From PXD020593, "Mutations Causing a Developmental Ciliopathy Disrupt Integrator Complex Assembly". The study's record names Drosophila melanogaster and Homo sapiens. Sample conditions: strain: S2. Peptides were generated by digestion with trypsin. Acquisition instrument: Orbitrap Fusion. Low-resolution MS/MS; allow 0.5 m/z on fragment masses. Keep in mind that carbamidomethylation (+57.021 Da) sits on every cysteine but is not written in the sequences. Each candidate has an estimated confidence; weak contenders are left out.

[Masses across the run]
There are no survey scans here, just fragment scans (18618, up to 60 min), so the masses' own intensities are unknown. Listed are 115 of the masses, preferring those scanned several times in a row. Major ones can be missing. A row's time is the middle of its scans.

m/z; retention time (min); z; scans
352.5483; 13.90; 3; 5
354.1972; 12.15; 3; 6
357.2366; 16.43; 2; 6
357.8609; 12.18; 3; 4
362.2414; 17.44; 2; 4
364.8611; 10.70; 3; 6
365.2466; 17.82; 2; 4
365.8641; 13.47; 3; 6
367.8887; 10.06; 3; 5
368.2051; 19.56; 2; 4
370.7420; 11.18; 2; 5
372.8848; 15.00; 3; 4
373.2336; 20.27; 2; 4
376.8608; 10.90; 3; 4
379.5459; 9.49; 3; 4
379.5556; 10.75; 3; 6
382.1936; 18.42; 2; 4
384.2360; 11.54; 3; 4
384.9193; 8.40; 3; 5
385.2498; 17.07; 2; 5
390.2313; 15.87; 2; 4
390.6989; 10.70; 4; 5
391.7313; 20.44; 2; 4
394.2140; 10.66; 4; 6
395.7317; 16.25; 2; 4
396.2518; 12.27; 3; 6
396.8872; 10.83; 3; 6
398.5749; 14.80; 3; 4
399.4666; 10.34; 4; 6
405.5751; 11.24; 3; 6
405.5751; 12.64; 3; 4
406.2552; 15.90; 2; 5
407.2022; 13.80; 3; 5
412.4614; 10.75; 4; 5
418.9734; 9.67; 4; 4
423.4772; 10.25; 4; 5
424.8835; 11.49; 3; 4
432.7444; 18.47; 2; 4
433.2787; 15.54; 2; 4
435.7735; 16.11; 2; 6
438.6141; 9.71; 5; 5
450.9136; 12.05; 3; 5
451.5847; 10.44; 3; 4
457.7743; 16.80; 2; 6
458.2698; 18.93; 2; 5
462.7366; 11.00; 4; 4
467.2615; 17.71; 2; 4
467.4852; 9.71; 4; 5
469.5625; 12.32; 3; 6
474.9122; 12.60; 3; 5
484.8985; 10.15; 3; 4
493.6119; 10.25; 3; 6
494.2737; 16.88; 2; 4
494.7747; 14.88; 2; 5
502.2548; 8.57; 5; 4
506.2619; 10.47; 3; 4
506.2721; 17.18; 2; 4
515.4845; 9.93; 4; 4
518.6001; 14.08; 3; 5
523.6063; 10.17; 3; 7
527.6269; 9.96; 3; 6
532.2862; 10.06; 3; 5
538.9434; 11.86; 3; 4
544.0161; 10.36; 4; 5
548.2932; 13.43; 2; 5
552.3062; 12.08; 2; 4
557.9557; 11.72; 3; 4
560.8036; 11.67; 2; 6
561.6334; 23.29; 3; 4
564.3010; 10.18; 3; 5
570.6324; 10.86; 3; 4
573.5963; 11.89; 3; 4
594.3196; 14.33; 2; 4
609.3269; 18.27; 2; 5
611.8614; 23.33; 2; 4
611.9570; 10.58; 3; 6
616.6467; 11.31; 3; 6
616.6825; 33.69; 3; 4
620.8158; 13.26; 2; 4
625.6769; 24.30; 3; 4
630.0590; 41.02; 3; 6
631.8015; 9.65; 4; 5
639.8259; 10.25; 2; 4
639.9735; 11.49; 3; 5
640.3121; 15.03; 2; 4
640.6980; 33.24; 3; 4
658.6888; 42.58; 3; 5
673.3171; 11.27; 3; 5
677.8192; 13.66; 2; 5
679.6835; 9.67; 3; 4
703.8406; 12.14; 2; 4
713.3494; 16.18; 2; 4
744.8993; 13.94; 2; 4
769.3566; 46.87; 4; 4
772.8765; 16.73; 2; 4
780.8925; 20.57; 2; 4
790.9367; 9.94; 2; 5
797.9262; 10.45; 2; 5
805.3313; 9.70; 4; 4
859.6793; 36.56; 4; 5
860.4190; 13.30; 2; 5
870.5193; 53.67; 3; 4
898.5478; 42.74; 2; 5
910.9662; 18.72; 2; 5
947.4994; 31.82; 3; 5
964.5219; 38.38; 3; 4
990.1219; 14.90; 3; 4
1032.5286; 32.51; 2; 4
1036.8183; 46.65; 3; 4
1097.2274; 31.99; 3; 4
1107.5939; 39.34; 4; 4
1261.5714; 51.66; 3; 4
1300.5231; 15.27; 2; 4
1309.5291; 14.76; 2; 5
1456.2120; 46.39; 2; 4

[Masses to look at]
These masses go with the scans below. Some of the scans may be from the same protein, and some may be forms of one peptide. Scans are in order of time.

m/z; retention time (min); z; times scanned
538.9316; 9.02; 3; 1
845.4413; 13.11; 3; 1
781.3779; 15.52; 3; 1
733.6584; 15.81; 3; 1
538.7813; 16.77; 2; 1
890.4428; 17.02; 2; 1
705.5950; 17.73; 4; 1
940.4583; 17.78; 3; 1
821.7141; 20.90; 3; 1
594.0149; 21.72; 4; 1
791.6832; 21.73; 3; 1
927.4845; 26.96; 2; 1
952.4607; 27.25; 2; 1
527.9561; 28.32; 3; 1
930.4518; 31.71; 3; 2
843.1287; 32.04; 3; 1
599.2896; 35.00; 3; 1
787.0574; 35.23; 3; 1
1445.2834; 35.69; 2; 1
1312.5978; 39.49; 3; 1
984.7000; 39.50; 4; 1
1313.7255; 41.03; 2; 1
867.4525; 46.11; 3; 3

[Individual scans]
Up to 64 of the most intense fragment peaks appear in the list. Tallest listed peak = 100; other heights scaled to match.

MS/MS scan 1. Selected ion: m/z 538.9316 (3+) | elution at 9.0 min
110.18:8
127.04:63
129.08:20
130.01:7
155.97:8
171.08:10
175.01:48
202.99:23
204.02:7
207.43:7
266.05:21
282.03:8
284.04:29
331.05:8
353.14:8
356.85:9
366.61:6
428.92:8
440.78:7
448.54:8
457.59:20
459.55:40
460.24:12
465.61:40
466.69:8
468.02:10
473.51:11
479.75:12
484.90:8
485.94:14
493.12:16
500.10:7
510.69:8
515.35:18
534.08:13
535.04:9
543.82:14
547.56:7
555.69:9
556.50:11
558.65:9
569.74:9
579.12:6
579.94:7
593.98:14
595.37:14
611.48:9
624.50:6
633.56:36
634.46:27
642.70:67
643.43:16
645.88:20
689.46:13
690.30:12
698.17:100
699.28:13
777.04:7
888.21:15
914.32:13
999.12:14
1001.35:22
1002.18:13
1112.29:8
Interpretation: AMQPTTAHNEHIHK 99%
Protein: Negative elongation factor B (NELF-B, Q9Y113)
Interpreted peaks:
284.04: y2 +HK
534.08: y4 +HI
914.32: y7 +HNE
457.59: y7^2
493.12: y8^2 +A
543.82: y9^2 +T
642.70: y11^2 +PT
428.92: y11^3
515.35: y13^3 +MQ
202.99: b2 +AM
331.05: b3 +Q
129.08: y1-18
266.05: y2-18
175.01: a2
110.18: immonium H

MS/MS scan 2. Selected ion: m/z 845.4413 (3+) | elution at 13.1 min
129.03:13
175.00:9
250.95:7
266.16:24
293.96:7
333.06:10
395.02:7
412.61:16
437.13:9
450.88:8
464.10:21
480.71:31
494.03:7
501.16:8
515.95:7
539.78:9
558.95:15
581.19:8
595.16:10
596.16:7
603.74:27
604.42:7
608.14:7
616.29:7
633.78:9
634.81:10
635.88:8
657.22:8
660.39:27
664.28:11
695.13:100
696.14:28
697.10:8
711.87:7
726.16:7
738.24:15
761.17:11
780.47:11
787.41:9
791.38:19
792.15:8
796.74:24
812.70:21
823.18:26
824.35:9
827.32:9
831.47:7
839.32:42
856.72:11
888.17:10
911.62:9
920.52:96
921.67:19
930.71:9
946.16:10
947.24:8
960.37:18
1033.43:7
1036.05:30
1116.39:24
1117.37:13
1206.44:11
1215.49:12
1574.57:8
Interpretation: SYGRPISGQMEIVGVHKPQHGTR 99%
Protein: GH21273p (BEST:LD29996, Q9VNA3)
Interpreted peaks:
175.00: y1 +R
333.06: y3 +GT
695.13: y6 +PQH
823.18: y7 +K
412.61: y7^2
960.37: y8 +H
480.71: y8^2
1116.39: y10 +GV
1215.49: y11 +V
608.14: y11^2
930.71: y17^2
1036.05: y19^2 +PI
250.95: b2 +SY
464.10: b4 +GR
761.17: b7 +PIS
946.16: b9 +GQ
1206.44: b11 +ME
603.74: b11^2
660.39: b12^2 +I
738.24: b14^2 +VG
1574.57: b15 +V
856.72: b16^2 +H
920.52: b17^2 +K
1033.43: b19^2 +PQ
581.19: y5-17
657.22: b6-17
595.16: b11-17^2 or b11-18^2
839.32: precursor-18^3
696.14: y6+i
824.35: y7+i
1117.37: y10+i

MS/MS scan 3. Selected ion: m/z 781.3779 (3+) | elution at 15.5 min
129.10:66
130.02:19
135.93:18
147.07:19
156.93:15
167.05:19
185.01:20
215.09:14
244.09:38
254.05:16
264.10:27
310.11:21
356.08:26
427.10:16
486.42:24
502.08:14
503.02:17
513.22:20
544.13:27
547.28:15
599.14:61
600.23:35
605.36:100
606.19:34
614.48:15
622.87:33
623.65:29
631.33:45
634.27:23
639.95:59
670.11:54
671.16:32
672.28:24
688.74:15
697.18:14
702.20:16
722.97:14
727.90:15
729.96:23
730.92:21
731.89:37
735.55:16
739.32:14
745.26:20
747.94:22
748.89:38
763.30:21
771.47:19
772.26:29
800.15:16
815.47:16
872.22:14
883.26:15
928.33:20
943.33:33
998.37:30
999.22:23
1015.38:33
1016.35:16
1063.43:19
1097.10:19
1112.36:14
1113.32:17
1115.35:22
Interpretation: KSAEKPTDAAMDVDNVAPEEPK 99%
Protein: Smallminded, isoform A (smid, Q9VS62)
Interpreted peaks:
147.07: y1 +K
244.09: y2 +P
502.08: y4 +EE
599.14: y5 +P
670.11: y6 +A
883.26: y8 +NV
998.37: y9 +D
544.13: b5
928.33: b9
872.22: b17^2
129.10: y1-18
356.08: y3-17
1112.36: b11-18

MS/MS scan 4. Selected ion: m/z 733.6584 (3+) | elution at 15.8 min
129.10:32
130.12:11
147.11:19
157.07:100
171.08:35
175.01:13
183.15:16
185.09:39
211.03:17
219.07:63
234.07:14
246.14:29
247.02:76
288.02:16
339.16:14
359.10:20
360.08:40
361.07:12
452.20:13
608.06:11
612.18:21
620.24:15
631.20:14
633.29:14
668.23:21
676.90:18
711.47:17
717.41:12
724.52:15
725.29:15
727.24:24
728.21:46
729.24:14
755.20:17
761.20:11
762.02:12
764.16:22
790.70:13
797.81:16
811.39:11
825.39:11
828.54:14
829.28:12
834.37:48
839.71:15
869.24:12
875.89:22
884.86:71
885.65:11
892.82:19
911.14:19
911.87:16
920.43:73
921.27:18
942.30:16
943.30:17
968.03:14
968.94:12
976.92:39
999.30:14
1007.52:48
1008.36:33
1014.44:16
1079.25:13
Interpretation: DMLATSASDVEHSQDHNDVK 99%
Protein: Transcription factor cwo (cwo, Q9VGZ5)
Interpreted peaks:
147.11: y1 +K
246.14: y2 +V
612.18: y5 +HND
727.24: y6 +D
942.30: y8 +SQ
755.20: y13^2
790.70: y14^2 +A
834.37: y15^2 +S
884.86: y16^2 +T
920.43: y17^2 +A
976.92: y18^2 +L
247.02: b2 +DM
360.08: b3 +L
129.10: y1-18
620.24: b12-18^2
219.07: a2

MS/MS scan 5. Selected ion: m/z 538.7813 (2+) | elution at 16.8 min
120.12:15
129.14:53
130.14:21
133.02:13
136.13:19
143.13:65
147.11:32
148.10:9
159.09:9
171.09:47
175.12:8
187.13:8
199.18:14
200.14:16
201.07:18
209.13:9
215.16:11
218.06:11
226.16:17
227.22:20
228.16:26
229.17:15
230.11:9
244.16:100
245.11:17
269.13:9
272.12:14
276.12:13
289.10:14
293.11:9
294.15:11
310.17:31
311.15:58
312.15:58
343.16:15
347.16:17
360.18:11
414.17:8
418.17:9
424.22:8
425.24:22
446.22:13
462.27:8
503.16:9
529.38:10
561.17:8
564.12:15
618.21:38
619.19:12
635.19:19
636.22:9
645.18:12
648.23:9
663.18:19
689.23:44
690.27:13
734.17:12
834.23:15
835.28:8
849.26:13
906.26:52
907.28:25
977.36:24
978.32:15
Interpretation: VAGCAGFAVPK 99%
Protein: LD16083p (kay-RA, C4JC86)
Interpreted peaks:
147.11: y1 +K
244.16: y2 +P
343.16: y3 +V
414.17: y4 +A
561.17: y5 +F
618.21: y6 +G
310.17: y6^2
689.23: y7 +A
849.26: y8 +C
425.24: y8^2
906.26: y9 +G
977.36: y10 +A
171.09: b2 +VA
228.16: b3 +G
663.18: b7
734.17: b8 +A
129.14: y1-18
645.18: b7-18
143.13: a2
200.14: a3
360.18: a4
120.12: immonium F
619.19: y6+i
690.27: y7+i
907.28: y9+i
978.32: y10+i

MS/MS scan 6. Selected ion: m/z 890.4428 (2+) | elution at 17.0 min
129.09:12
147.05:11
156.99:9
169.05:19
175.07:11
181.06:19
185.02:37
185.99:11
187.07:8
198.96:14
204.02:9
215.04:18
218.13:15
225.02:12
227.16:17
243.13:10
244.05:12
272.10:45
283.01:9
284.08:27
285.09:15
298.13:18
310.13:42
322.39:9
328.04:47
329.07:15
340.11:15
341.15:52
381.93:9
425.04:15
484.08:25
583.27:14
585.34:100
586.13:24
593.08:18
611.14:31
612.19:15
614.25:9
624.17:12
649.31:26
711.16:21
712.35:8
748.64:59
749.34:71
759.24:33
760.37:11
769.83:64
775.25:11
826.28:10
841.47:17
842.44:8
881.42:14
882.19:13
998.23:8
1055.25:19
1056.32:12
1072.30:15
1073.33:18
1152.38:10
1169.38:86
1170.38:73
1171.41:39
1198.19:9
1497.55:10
Interpretation: SPVPTEPPSEGQDLQAK 90%
Protein: LD24928p (CG5003, Q8MSW5)
Interpreted peaks:
147.05: y1 +K
218.13: y2 +A
759.24: y7
1072.30: y10 +PSE
1169.38: y11 +P
585.34: y11^2
749.34: y14^2 +PTE
185.02: b2 +SP
284.08: b3 +V
611.14: b6 +PTE
328.04: y3-18
1152.38: y11-17
593.08: b6-18
156.99: a2
583.27: a6
881.42: precursor-18^2
612.19: b6+i
760.37: y7+i
1170.38: y11+i

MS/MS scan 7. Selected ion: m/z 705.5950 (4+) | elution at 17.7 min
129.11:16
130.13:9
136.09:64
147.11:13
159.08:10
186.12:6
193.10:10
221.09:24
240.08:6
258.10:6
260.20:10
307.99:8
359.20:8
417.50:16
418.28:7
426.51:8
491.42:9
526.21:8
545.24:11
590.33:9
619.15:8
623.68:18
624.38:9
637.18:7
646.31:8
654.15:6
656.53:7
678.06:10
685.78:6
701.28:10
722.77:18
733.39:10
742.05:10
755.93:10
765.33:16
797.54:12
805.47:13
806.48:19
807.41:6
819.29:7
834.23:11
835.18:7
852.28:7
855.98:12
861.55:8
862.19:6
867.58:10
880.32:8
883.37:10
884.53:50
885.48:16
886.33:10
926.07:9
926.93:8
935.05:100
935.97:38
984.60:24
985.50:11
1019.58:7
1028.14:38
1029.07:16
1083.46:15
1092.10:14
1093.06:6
Interpretation: YGSGSGQQSVTGVEQKEDVNSHWVIK 99%
Protein: GH21273p (BEST:LD29996, Q9VNA3)
Interpreted peaks:
147.11: y1 +K
260.20: y2 +I
359.20: y3 +V
545.24: y4 +W
883.37: y7 +NSH
678.06: y11^2
742.05: y12^2 +Q
806.48: y13^2 +E
855.98: y14^2 +V
884.53: y15^2 +G
590.33: y15^3
935.05: y16^2 +T
984.60: y17^2 +V
1028.14: y18^2 +S
685.78: y18^3
1092.10: y19^2 +Q
819.29: y22^3 +SGQ
221.09: b2 +YG
307.99: b3 +S
637.18: b7
765.33: b8 +Q
852.28: b9 +S
733.39: b15^2
862.19: b17^2 +KE
129.11: y1-18
619.15: b7-18
193.10: a2
797.54: b16^2 or y13-18^2
701.28: precursor-18^4
136.09: immonium Y
159.08: immonium W

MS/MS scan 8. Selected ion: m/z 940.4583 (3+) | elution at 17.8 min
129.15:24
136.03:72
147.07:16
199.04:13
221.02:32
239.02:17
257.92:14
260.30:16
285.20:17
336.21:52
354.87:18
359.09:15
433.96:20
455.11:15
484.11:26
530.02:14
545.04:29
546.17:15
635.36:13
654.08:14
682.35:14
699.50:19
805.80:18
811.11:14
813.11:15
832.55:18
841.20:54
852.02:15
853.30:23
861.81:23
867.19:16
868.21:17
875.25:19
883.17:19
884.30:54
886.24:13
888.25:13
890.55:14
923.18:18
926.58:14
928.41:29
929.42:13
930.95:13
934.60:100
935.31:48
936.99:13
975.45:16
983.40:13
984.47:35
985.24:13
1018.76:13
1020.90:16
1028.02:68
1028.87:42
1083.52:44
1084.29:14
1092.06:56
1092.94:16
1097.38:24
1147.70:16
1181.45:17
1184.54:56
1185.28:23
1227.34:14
Same neutral mass as scan 7, in a different charge state and at about the same time. The peaks in common include that scan's y3, y4, y7, y15^2, y16^2, y17^2, y18^2 and y19^2.
Interpretation: YGSGSGQQSVTGVEQKEDVNSHWVIK 99%
Protein: GH21273p (BEST:LD29996, Q9VNA3)
Interpreted peaks:
147.07: y1 +K
359.09: y3 +VI
545.04: y4 +W
682.35: y5 +H
883.17: y7 +NS
1097.38: y9 +DV
884.30: y15^2
935.31: y16^2 +T
984.47: y17^2 +V
1028.02: y18^2 +S
1092.06: y19^2 +Q
1184.54: y21^2 +GQ
867.19: y24^3 +SGS
221.02: b2 +YG
852.02: b9
861.81: b17^2
433.96: b5-18
923.18: a10
136.03: immonium Y

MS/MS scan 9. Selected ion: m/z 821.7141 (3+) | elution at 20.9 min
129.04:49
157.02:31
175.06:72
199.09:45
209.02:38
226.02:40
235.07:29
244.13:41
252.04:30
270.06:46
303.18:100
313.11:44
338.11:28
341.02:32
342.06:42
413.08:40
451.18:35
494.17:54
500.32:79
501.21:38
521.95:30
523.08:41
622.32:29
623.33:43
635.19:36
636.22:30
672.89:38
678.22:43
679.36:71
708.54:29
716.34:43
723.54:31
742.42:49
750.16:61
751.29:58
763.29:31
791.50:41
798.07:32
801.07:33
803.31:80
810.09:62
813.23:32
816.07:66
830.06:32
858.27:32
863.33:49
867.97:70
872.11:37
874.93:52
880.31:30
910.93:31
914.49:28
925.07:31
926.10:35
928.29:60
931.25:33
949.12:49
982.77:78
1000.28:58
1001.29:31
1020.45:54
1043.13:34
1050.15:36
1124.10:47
Interpretation: PGDTENTSTDTTNEHIDLALYR 99%
Protein: CDC16 (Cdc16, O96679)
Interpreted peaks:
175.06: y1 +R
338.11: y2 +Y
451.18: y3 +L
521.95: y4 +A
635.19: y5 +L
750.16: y6 +D
863.33: y7 +I
622.32: y10^2 +NEH
672.89: y11^2 +T
723.54: y12^2 +T
874.93: y15^2 +STD
982.77: y17^2 +NT
270.06: b3 +PGD
801.07: b15^2
914.49: b17^2 +ID
157.02: y1-18
252.04: b3-18
1000.28: y8 or b10-18

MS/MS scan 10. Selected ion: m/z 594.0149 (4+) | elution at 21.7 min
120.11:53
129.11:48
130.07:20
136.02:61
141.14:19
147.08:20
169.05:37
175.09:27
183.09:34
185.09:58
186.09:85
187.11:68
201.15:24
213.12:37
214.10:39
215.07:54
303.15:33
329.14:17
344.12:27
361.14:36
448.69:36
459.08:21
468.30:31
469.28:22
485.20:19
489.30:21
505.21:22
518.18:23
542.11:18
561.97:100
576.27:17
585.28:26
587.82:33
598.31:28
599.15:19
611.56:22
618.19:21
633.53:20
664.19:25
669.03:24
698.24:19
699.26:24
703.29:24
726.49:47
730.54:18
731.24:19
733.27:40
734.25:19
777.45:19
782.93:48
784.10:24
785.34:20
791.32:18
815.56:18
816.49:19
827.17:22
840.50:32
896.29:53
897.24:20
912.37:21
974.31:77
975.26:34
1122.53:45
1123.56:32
Interpretation: DPYDKDDEEADAIYDSIDKR 99%
Protein: Pre-mRNA-processing factor 6 (Prp6, Q9VVU6)
Interpreted peaks:
175.09: y1 +R
303.15: y2 +K
618.19: y5 +SID
733.27: y6 +D
896.29: y7 +Y
448.69: y7^2
505.21: y8^2 +I
598.31: y10^2 +DA
698.24: y12^2 +EA
213.12: b2 +DP
185.09: a2
136.02: immonium Y
897.24: y7+i

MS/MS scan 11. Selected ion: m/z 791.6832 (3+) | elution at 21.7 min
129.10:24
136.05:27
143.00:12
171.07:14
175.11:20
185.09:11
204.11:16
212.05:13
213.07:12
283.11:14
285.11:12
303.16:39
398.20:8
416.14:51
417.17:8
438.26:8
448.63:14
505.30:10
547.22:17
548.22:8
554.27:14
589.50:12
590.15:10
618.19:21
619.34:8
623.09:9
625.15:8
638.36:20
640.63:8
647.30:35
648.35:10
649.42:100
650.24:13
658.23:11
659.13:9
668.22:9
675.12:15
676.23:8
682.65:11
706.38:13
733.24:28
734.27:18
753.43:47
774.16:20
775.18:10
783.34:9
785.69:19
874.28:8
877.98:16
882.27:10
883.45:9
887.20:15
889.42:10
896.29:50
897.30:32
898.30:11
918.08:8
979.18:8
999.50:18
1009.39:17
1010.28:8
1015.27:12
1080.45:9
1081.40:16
Same neutral mass as scan 10, at another charge and at about the same time. The peaks in common include scan 10's y1, y2, y5, y6, y7, y7^2 and y8^2.
Interpretation: DPYDKDDEEADAIYDSIDKR 99%
Protein: Pre-mRNA-processing factor 6 (Prp6, Q9VVU6)
Interpreted peaks:
175.11: y1 +R
303.16: y2 +K
618.19: y5 +SID
733.24: y6 +D
896.29: y7 +Y
448.63: y7^2
1009.39: y8 +I
505.30: y8^2
1080.45: y9 +A
877.98: y15^2
999.50: y17^2 +DK
1081.40: y18^2 +Y
753.43: y19^3 +P
554.27: b9^2
647.30: b11^2 +AD
682.65: b12^2 +A
285.11: y2-18
785.69: precursor-18^3
136.05: immonium Y
619.34: y5+i
897.30: y7+i
1010.28: y8+i

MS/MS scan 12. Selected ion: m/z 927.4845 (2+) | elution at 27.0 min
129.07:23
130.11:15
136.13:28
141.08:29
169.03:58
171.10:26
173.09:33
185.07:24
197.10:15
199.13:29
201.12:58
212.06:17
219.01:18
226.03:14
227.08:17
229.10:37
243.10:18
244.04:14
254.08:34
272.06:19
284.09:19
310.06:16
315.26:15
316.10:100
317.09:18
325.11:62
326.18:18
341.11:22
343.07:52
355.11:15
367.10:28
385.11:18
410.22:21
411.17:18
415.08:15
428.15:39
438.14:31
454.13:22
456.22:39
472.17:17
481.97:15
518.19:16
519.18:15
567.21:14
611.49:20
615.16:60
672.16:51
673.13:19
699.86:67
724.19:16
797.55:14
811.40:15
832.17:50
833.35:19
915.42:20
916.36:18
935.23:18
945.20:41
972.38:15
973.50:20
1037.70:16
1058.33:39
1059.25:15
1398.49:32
Interpretation: LGLTAPSGVLLCGPPGCGK 99%
Protein: Smallminded, isoform A (smid, Q9VS62)
Interpreted peaks:
518.19: y5
615.16: y6 +P
672.16: y7 +G
832.17: y8 +C
945.20: y9 +L
1058.33: y10 +L
1398.49: y14
699.86: y14^2
171.10: b2 +LG
284.09: b3 +L
385.11: b4 +T
456.22: b5 +A
367.10: b4-18
438.14: b5-18
428.15: a5
673.13: y7+i
833.35: y8+i
1059.25: y10+i

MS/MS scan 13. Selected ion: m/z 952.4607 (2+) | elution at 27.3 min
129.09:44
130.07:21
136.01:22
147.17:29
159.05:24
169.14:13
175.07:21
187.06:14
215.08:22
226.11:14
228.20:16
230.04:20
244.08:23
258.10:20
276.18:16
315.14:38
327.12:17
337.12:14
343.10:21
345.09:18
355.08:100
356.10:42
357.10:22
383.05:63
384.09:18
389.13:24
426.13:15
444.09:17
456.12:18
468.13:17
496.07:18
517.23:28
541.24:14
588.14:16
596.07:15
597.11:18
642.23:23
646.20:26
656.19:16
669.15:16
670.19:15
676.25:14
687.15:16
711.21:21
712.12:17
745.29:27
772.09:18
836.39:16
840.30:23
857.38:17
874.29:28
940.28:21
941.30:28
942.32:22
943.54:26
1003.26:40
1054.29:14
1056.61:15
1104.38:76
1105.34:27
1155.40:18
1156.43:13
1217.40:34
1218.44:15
Interpretation: VDQTNELTEEVEQLEK 99%
Protein: LD16083p (kay-RA, C4JC86)
Interpreted peaks:
276.18: y2 +EK
389.13: y3 +L
517.23: y4 +Q
646.20: y5 +E
745.29: y6 +V
874.29: y7 +E
1003.26: y8 +E
1104.38: y9 +T
1217.40: y10 +L
215.08: b2 +VD
343.10: b3 +Q
444.09: b4 +T
687.15: b6 +NE
129.09: y1-18
426.13: b4-18
669.15: b6-18
187.06: a2
315.14: a3
943.54: precursor-18^2
1105.34: y9+i
1218.44: y10+i

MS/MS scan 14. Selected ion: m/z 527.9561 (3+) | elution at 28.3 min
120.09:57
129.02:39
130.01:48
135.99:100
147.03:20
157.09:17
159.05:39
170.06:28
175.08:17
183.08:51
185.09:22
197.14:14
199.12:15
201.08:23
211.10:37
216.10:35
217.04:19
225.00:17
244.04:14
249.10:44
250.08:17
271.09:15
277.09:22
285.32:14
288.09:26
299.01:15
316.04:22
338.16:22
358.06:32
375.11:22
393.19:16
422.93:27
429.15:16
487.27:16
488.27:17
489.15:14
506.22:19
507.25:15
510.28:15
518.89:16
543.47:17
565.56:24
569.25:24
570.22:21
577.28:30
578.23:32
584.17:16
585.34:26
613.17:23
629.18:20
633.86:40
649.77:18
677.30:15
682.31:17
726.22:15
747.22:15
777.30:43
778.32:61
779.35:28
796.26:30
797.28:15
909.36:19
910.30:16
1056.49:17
Interpretation: WEPLFINLGHSLR 99%
Protein: CDC16 (Cdc16, O96679)
Interpreted peaks:
175.08: y1 +R
288.09: y2 +L
375.11: y3 +S
569.25: y5 +GH
285.32: y5^2
682.31: y6 +L
796.26: y7 +N
909.36: y8 +I
1056.49: y9 +F
585.34: y10^2 +L
633.86: y11^2 +P
316.04: b2 +WE
157.09: y1-18
271.09: y2-17
120.09: immonium F
159.05: immonium W
797.28: y7+i

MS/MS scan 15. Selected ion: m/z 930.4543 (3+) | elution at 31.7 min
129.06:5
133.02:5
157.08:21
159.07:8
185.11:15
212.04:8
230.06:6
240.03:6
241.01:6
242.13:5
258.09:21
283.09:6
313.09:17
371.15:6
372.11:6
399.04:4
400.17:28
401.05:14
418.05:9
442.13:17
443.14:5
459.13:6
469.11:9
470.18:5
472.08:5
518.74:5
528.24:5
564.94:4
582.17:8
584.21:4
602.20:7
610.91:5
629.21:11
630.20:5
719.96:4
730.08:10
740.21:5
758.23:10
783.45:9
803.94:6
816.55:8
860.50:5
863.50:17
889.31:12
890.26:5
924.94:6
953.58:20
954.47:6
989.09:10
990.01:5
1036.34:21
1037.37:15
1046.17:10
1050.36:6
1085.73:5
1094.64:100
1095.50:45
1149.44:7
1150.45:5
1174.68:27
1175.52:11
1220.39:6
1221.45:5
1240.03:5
Interpretation: ALQECPNAGELWAEAIFMETKPQR 99%
Protein: Pre-mRNA-processing factor 6 (Prp6, Q9VVU6)
Interpreted peaks:
400.17: y3 +PQR
528.24: y4 +K
629.21: y5 +T
758.23: y6 +E
889.31: y7 +M
1036.34: y8 +F
518.74: y8^2
1149.44: y9 +I
1220.39: y10 +A
803.94: y13^2 +WAE
860.50: y14^2 +L
924.94: y15^2 +E
953.58: y16^2 +G
989.09: y17^2 +A
1046.17: y18^2 +N
1094.64: y19^2 +P
730.08: y19^3
1174.68: y20^2 +C
783.45: y20^3
185.11: b2 +AL
313.09: b3 +Q
442.13: b4 +E
602.20: b5 +C
740.21: y6-18
584.21: b5-18
159.07: immonium W
443.14: b4+i
630.20: y5+i
890.26: y7+i
1037.37: y8+i
1150.45: y9+i
1221.45: y10+i

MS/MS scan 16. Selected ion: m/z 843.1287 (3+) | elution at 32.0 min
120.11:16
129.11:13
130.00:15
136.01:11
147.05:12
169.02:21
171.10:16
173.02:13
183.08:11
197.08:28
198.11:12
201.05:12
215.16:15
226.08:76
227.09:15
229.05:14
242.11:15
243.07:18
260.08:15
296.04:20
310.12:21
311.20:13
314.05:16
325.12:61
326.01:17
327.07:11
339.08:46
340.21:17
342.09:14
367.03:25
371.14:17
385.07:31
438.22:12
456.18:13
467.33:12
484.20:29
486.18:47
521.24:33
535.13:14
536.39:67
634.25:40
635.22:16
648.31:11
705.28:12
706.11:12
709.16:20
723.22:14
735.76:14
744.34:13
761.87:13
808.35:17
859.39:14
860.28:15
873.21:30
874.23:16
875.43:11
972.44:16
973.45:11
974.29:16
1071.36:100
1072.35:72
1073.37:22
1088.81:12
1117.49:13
Interpretation: ELAAVPVQPVLPQIPTEEEPEIK isolated at M+1 99%
Protein: LD24928p (CG5003, Q8MSW5)
Interpreted peaks:
147.05: y1 +K
260.08: y2 +I
486.18: y4 +PE
744.34: y6 +EE
873.21: y7 +E
974.29: y8 +T
1071.36: y9 +P
536.39: y9^2
705.28: y12^2 +PQI
761.87: y13^2 +L
243.07: b2 +EL
314.05: b3 +A
385.07: b4 +A
484.20: b5 +V
808.35: b8 +PVQ
1117.49: b11 +PVL
130.00: y1-17
242.11: y2-18
371.14: y3-18
296.04: b3-18
456.18: a5
874.23: y7+i
1072.35: y9+i

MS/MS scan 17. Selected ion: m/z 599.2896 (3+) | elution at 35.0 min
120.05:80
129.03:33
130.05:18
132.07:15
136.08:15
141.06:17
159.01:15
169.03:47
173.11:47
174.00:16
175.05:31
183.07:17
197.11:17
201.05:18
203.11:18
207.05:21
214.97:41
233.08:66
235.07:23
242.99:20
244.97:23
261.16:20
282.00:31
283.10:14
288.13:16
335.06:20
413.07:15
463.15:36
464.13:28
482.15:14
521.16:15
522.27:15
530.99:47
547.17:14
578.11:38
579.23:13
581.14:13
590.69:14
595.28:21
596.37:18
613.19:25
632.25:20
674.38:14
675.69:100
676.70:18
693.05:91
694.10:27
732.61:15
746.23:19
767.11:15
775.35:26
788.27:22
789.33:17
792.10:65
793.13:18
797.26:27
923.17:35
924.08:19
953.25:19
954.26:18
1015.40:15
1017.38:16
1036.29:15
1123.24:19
Interpretation: FLPALMSLMVDDQCR 99%
Protein: Negative elongation factor B (NELF-B, Q9Y113)
Interpreted peaks:
175.05: y1 +R
335.06: y2 +C
463.15: y3 +Q
578.11: y4 +D
693.05: y5 +D
792.10: y6 +V
923.17: y7 +M
1036.29: y8 +L
1123.24: y9 +S
261.16: b2 +FL
242.99: b2-18
233.08: a2
120.05: immonium F
579.23: y4+i
694.10: y5+i
793.13: y6+i
924.08: y7+i

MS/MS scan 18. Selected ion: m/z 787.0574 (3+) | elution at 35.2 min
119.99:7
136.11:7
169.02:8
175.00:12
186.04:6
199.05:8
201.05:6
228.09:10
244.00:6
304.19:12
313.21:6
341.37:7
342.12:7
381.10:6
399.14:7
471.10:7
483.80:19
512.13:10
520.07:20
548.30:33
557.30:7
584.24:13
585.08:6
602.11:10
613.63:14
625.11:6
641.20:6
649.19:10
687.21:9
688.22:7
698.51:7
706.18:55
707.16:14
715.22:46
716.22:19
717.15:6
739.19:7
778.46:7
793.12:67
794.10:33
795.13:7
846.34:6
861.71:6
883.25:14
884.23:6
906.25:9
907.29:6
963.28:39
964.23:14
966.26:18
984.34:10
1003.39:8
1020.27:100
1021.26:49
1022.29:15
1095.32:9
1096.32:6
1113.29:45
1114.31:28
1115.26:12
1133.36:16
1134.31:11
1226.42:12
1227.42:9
Interpretation: MPLMEIPATELIGGISGESEER 99%
Protein: Smallminded, isoform A (smid, Q9VS62)
Interpreted peaks:
175.00: y1 +R
304.19: y2 +E
520.07: y4 +SE
649.19: y5 +E
706.18: y6 +G
793.12: y7 +S
906.25: y8 +I
963.28: y9 +G
1020.27: y10 +G
1133.36: y11 +I
739.19: y14^2 +TEL
602.11: b5
715.22: b6 +I
883.25: b8 +PA
984.34: b9 +T
1113.29: b10 +E
1226.42: b11 +L
613.63: b11^2
966.26: b9-18
1095.32: b10-18
201.05: a2
687.21: a6
707.16: y6+i
716.22: b6+i
794.10: y7+i
884.23: b8+i
907.29: y8+i
964.23: y9+i
1021.26: y10+i
1096.32: b10-18+i
1134.31: y11+i
1227.42: b11+i

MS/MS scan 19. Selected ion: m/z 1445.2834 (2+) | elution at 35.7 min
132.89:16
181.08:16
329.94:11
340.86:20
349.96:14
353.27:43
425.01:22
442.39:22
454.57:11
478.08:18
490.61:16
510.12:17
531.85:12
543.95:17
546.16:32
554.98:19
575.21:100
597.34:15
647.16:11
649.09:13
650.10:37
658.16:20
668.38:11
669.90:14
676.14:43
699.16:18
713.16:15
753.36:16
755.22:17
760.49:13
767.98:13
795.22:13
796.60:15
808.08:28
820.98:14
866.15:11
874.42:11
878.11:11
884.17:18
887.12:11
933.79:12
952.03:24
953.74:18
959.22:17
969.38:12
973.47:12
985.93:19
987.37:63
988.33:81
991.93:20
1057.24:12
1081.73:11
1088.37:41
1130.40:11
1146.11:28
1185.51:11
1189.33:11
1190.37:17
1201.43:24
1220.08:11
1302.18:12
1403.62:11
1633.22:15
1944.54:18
Interpretation: NLILGNFETGQSVLTLTTPTLTPTTTR 90%
Protein: LD16083p (kay-RA, C4JC86)
Interpreted peaks:
478.08: y4
575.21: y5 +P
676.14: y6 +T
987.37: y9 +PTL
1088.37: y10 +T
1189.33: y11 +T
1403.62: y13 +TL
340.86: b3 +NLI
658.16: y6-18
969.38: y9-18
755.22: b7-17
884.17: b8-17
597.34: a6

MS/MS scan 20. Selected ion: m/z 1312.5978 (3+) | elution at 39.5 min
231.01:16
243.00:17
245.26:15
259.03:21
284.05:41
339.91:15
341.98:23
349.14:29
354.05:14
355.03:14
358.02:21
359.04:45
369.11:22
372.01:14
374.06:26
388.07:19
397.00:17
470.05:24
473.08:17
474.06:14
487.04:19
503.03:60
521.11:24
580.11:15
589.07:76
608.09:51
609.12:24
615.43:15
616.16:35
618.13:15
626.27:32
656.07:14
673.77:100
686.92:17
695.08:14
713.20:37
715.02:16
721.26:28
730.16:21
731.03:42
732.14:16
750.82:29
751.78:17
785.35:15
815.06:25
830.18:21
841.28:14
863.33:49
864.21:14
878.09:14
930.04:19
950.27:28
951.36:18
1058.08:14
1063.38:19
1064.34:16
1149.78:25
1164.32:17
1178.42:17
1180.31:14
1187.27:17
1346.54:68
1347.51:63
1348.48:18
Interpretation: MVQDDPEDQENQAVDEEELDFLPADLSAAISTATTK 99%
Protein: LD16083p (kay-RA, C4JC86)
Interpreted peaks:
349.14: y3 +TTK
521.11: y5 +TA
608.09: y6 +S
721.26: y7 +I
863.33: y9 +AA
950.27: y10 +S
1063.38: y11 +L
1178.42: y12 +D
1346.54: y14 +PA
673.77: y14^2
231.01: b2 +MV
359.04: b3 +Q
589.07: b5 +DD
815.06: b7 +PE
1187.27: b10 +DQE
341.98: b3-17
609.12: y6+i
864.21: y9+i
951.36: y10+i
1064.34: y11+i
1347.51: y14+i

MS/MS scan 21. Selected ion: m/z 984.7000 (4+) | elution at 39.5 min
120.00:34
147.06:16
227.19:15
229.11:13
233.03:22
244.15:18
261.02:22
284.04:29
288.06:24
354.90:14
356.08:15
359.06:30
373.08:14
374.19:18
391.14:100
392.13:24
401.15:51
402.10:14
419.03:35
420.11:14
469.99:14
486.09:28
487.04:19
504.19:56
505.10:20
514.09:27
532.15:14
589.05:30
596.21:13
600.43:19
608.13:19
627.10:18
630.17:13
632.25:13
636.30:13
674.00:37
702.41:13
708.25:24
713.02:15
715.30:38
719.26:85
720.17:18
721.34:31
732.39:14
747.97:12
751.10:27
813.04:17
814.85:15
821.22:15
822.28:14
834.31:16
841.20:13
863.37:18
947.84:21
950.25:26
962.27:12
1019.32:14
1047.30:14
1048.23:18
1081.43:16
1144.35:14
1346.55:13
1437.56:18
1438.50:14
Same neutral mass as scan 20, at another charge and at about the same time. Shared peaks include that scan's b3, b5, y6, y7, y9, y10, y14 and y14^2.
Interpretation: MVQDDPEDQENQAVDEEELDFLPADLSAAISTATTK 90%
Protein: LD16083p (kay-RA, C4JC86)
Interpreted peaks:
147.06: y1 +K
420.11: y4 +ATT
261.02: y5^2 +T
608.13: y6 +S
721.34: y7 +I
863.37: y9 +AA
950.25: y10 +S
532.15: y11^2 +L
1346.55: y14 +PAD
674.00: y14^2
1047.30: y20^2
359.06: b3 +MVQ
589.05: b5 +DD
715.30: b12^2
504.19: y5-17
120.00: immonium F
505.10: y5-17+i

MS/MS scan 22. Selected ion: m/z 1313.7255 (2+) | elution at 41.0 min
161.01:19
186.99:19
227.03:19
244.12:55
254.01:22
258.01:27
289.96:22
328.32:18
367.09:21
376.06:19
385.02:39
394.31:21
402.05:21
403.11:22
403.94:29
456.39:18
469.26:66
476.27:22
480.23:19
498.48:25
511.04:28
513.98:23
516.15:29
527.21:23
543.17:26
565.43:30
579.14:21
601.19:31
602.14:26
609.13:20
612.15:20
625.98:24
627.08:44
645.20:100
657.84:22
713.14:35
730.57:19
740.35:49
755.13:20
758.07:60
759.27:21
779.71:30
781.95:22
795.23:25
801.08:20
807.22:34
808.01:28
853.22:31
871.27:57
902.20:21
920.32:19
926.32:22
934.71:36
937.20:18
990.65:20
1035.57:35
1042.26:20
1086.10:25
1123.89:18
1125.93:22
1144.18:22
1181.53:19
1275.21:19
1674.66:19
Interpretation: CPTSIPLWILSANLEERKGVLTK isolated at M+1 30% or ITGMLLEIPTPQLLSVISSDETLR 15% or anything else 55%
Another sequence also explains some of the peaks.
Protein: Pre-mRNA-processing factor 6 (Prp6, Q9VVU6), if the peptide is right
Interpreted peaks under the best match:
645.20: y6
779.71: y14^2
258.01: b2 +CP
1181.53: b10

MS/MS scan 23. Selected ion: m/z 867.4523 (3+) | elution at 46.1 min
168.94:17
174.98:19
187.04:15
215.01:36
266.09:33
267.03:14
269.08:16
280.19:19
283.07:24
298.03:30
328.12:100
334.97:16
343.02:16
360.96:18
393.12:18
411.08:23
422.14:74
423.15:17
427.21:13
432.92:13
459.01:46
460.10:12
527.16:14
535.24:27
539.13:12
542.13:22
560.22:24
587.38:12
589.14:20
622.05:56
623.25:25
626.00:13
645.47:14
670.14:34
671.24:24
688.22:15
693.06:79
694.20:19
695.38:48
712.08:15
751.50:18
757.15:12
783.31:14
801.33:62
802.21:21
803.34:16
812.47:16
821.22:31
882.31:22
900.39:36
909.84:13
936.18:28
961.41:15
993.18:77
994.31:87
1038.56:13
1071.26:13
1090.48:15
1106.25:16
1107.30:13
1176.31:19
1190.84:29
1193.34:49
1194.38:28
Interpretation: no peptide assigned

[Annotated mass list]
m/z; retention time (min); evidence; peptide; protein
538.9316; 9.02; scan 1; AMQPTTAHNEHIHK; NELF-B
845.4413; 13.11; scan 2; SYGRPISGQMEIVGVHKPQHGTR; GH21273p (Q9VNA3)
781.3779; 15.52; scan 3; KSAEKPTDAAMDVDNVAPEEPK; smid
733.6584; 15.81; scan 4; DMLATSASDVEHSQDHNDVK; cwo
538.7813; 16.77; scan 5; VAGCAGFAVPK; kay-RA
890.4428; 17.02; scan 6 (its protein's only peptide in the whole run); SPVPTEPPSEGQDLQAK; LD24928p (Q8MSW5) (rests on one peptide)
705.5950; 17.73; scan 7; YGSGSGQQSVTGVEQKEDVNSHWVIK; GH21273p (Q9VNA3)
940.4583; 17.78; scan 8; YGSGSGQQSVTGVEQKEDVNSHWVIK; GH21273p (Q9VNA3)
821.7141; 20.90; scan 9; PGDTENTSTDTTNEHIDLALYR; Cdc16
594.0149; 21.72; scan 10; DPYDKDDEEADAIYDSIDKR; Prp6
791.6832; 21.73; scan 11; DPYDKDDEEADAIYDSIDKR; Prp6
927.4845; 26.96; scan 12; LGLTAPSGVLLCGPPGCGK; smid
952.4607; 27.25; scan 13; VDQTNELTEEVEQLEK; kay-RA
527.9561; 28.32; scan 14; WEPLFINLGHSLR; Cdc16
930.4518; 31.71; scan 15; ALQECPNAGELWAEAIFMETKPQR; Prp6
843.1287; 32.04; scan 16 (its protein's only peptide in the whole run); ELAAVPVQPVLPQIPTEEEPEIK isolated at M+1; LD24928p (Q8MSW5) (rests on one peptide)
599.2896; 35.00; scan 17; FLPALMSLMVDDQCR; NELF-B
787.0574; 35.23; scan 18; MPLMEIPATELIGGISGESEER; smid
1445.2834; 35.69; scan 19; NLILGNFETGQSVLTLTTPTLTPTTTR; kay-RA
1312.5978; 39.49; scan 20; MVQDDPEDQENQAVDEEELDFLPADLSAAISTATTK; kay-RA
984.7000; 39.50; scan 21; MVQDDPEDQENQAVDEEELDFLPADLSAAISTATTK; kay-RA
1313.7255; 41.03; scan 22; CPTSIPLWILSANLEERKGVLTK isolated at M+1 (only a guess); Prp6, if the peptide is right
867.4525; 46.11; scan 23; unassigned; -

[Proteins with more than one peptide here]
- Scans 1 and 17: 2 peptides of Negative elongation factor B (NELF-B, Q9Y113). These scans cover residues 381-395 and 538-551 of its 594 residues.
- Scans 2, 7 and 8: 2 peptides of GH21273p (BEST:LD29996, Q9VNA3). These scans cover residues 51-76 and 168-190 of its 216 residues.
- Scans 3, 12 and 18: 3 peptides of Smallminded, isoform A (smid, Q9VS62). These scans cover residues 310-331, 569-590 and 691-709 of its 944 residues.
- Scans 5, 13, 19, 20 and 21: 4 peptides of LD16083p (kay-RA, C4JC86). These scans cover residues 30-65, 72-98, 116-126 and 280-295 of its 595 residues.
- Scans 6 and 16: 2 peptides of LD24928p (CG5003, Q8MSW5). These scans cover residues 27-49 and 378-394 of its 713 residues.
- Scans 9 and 14: 2 peptides of CDC16 (Cdc16, O96679). These scans cover residues 2-23 and 574-586 of its 719 residues.
- Scans 10, 11 and 15: 2 peptides of Pre-mRNA-processing factor 6 (Prp6, Q9VVU6). These scans cover residues 96-115 and 793-816 of its 931 residues. Scan 22 may belong here too.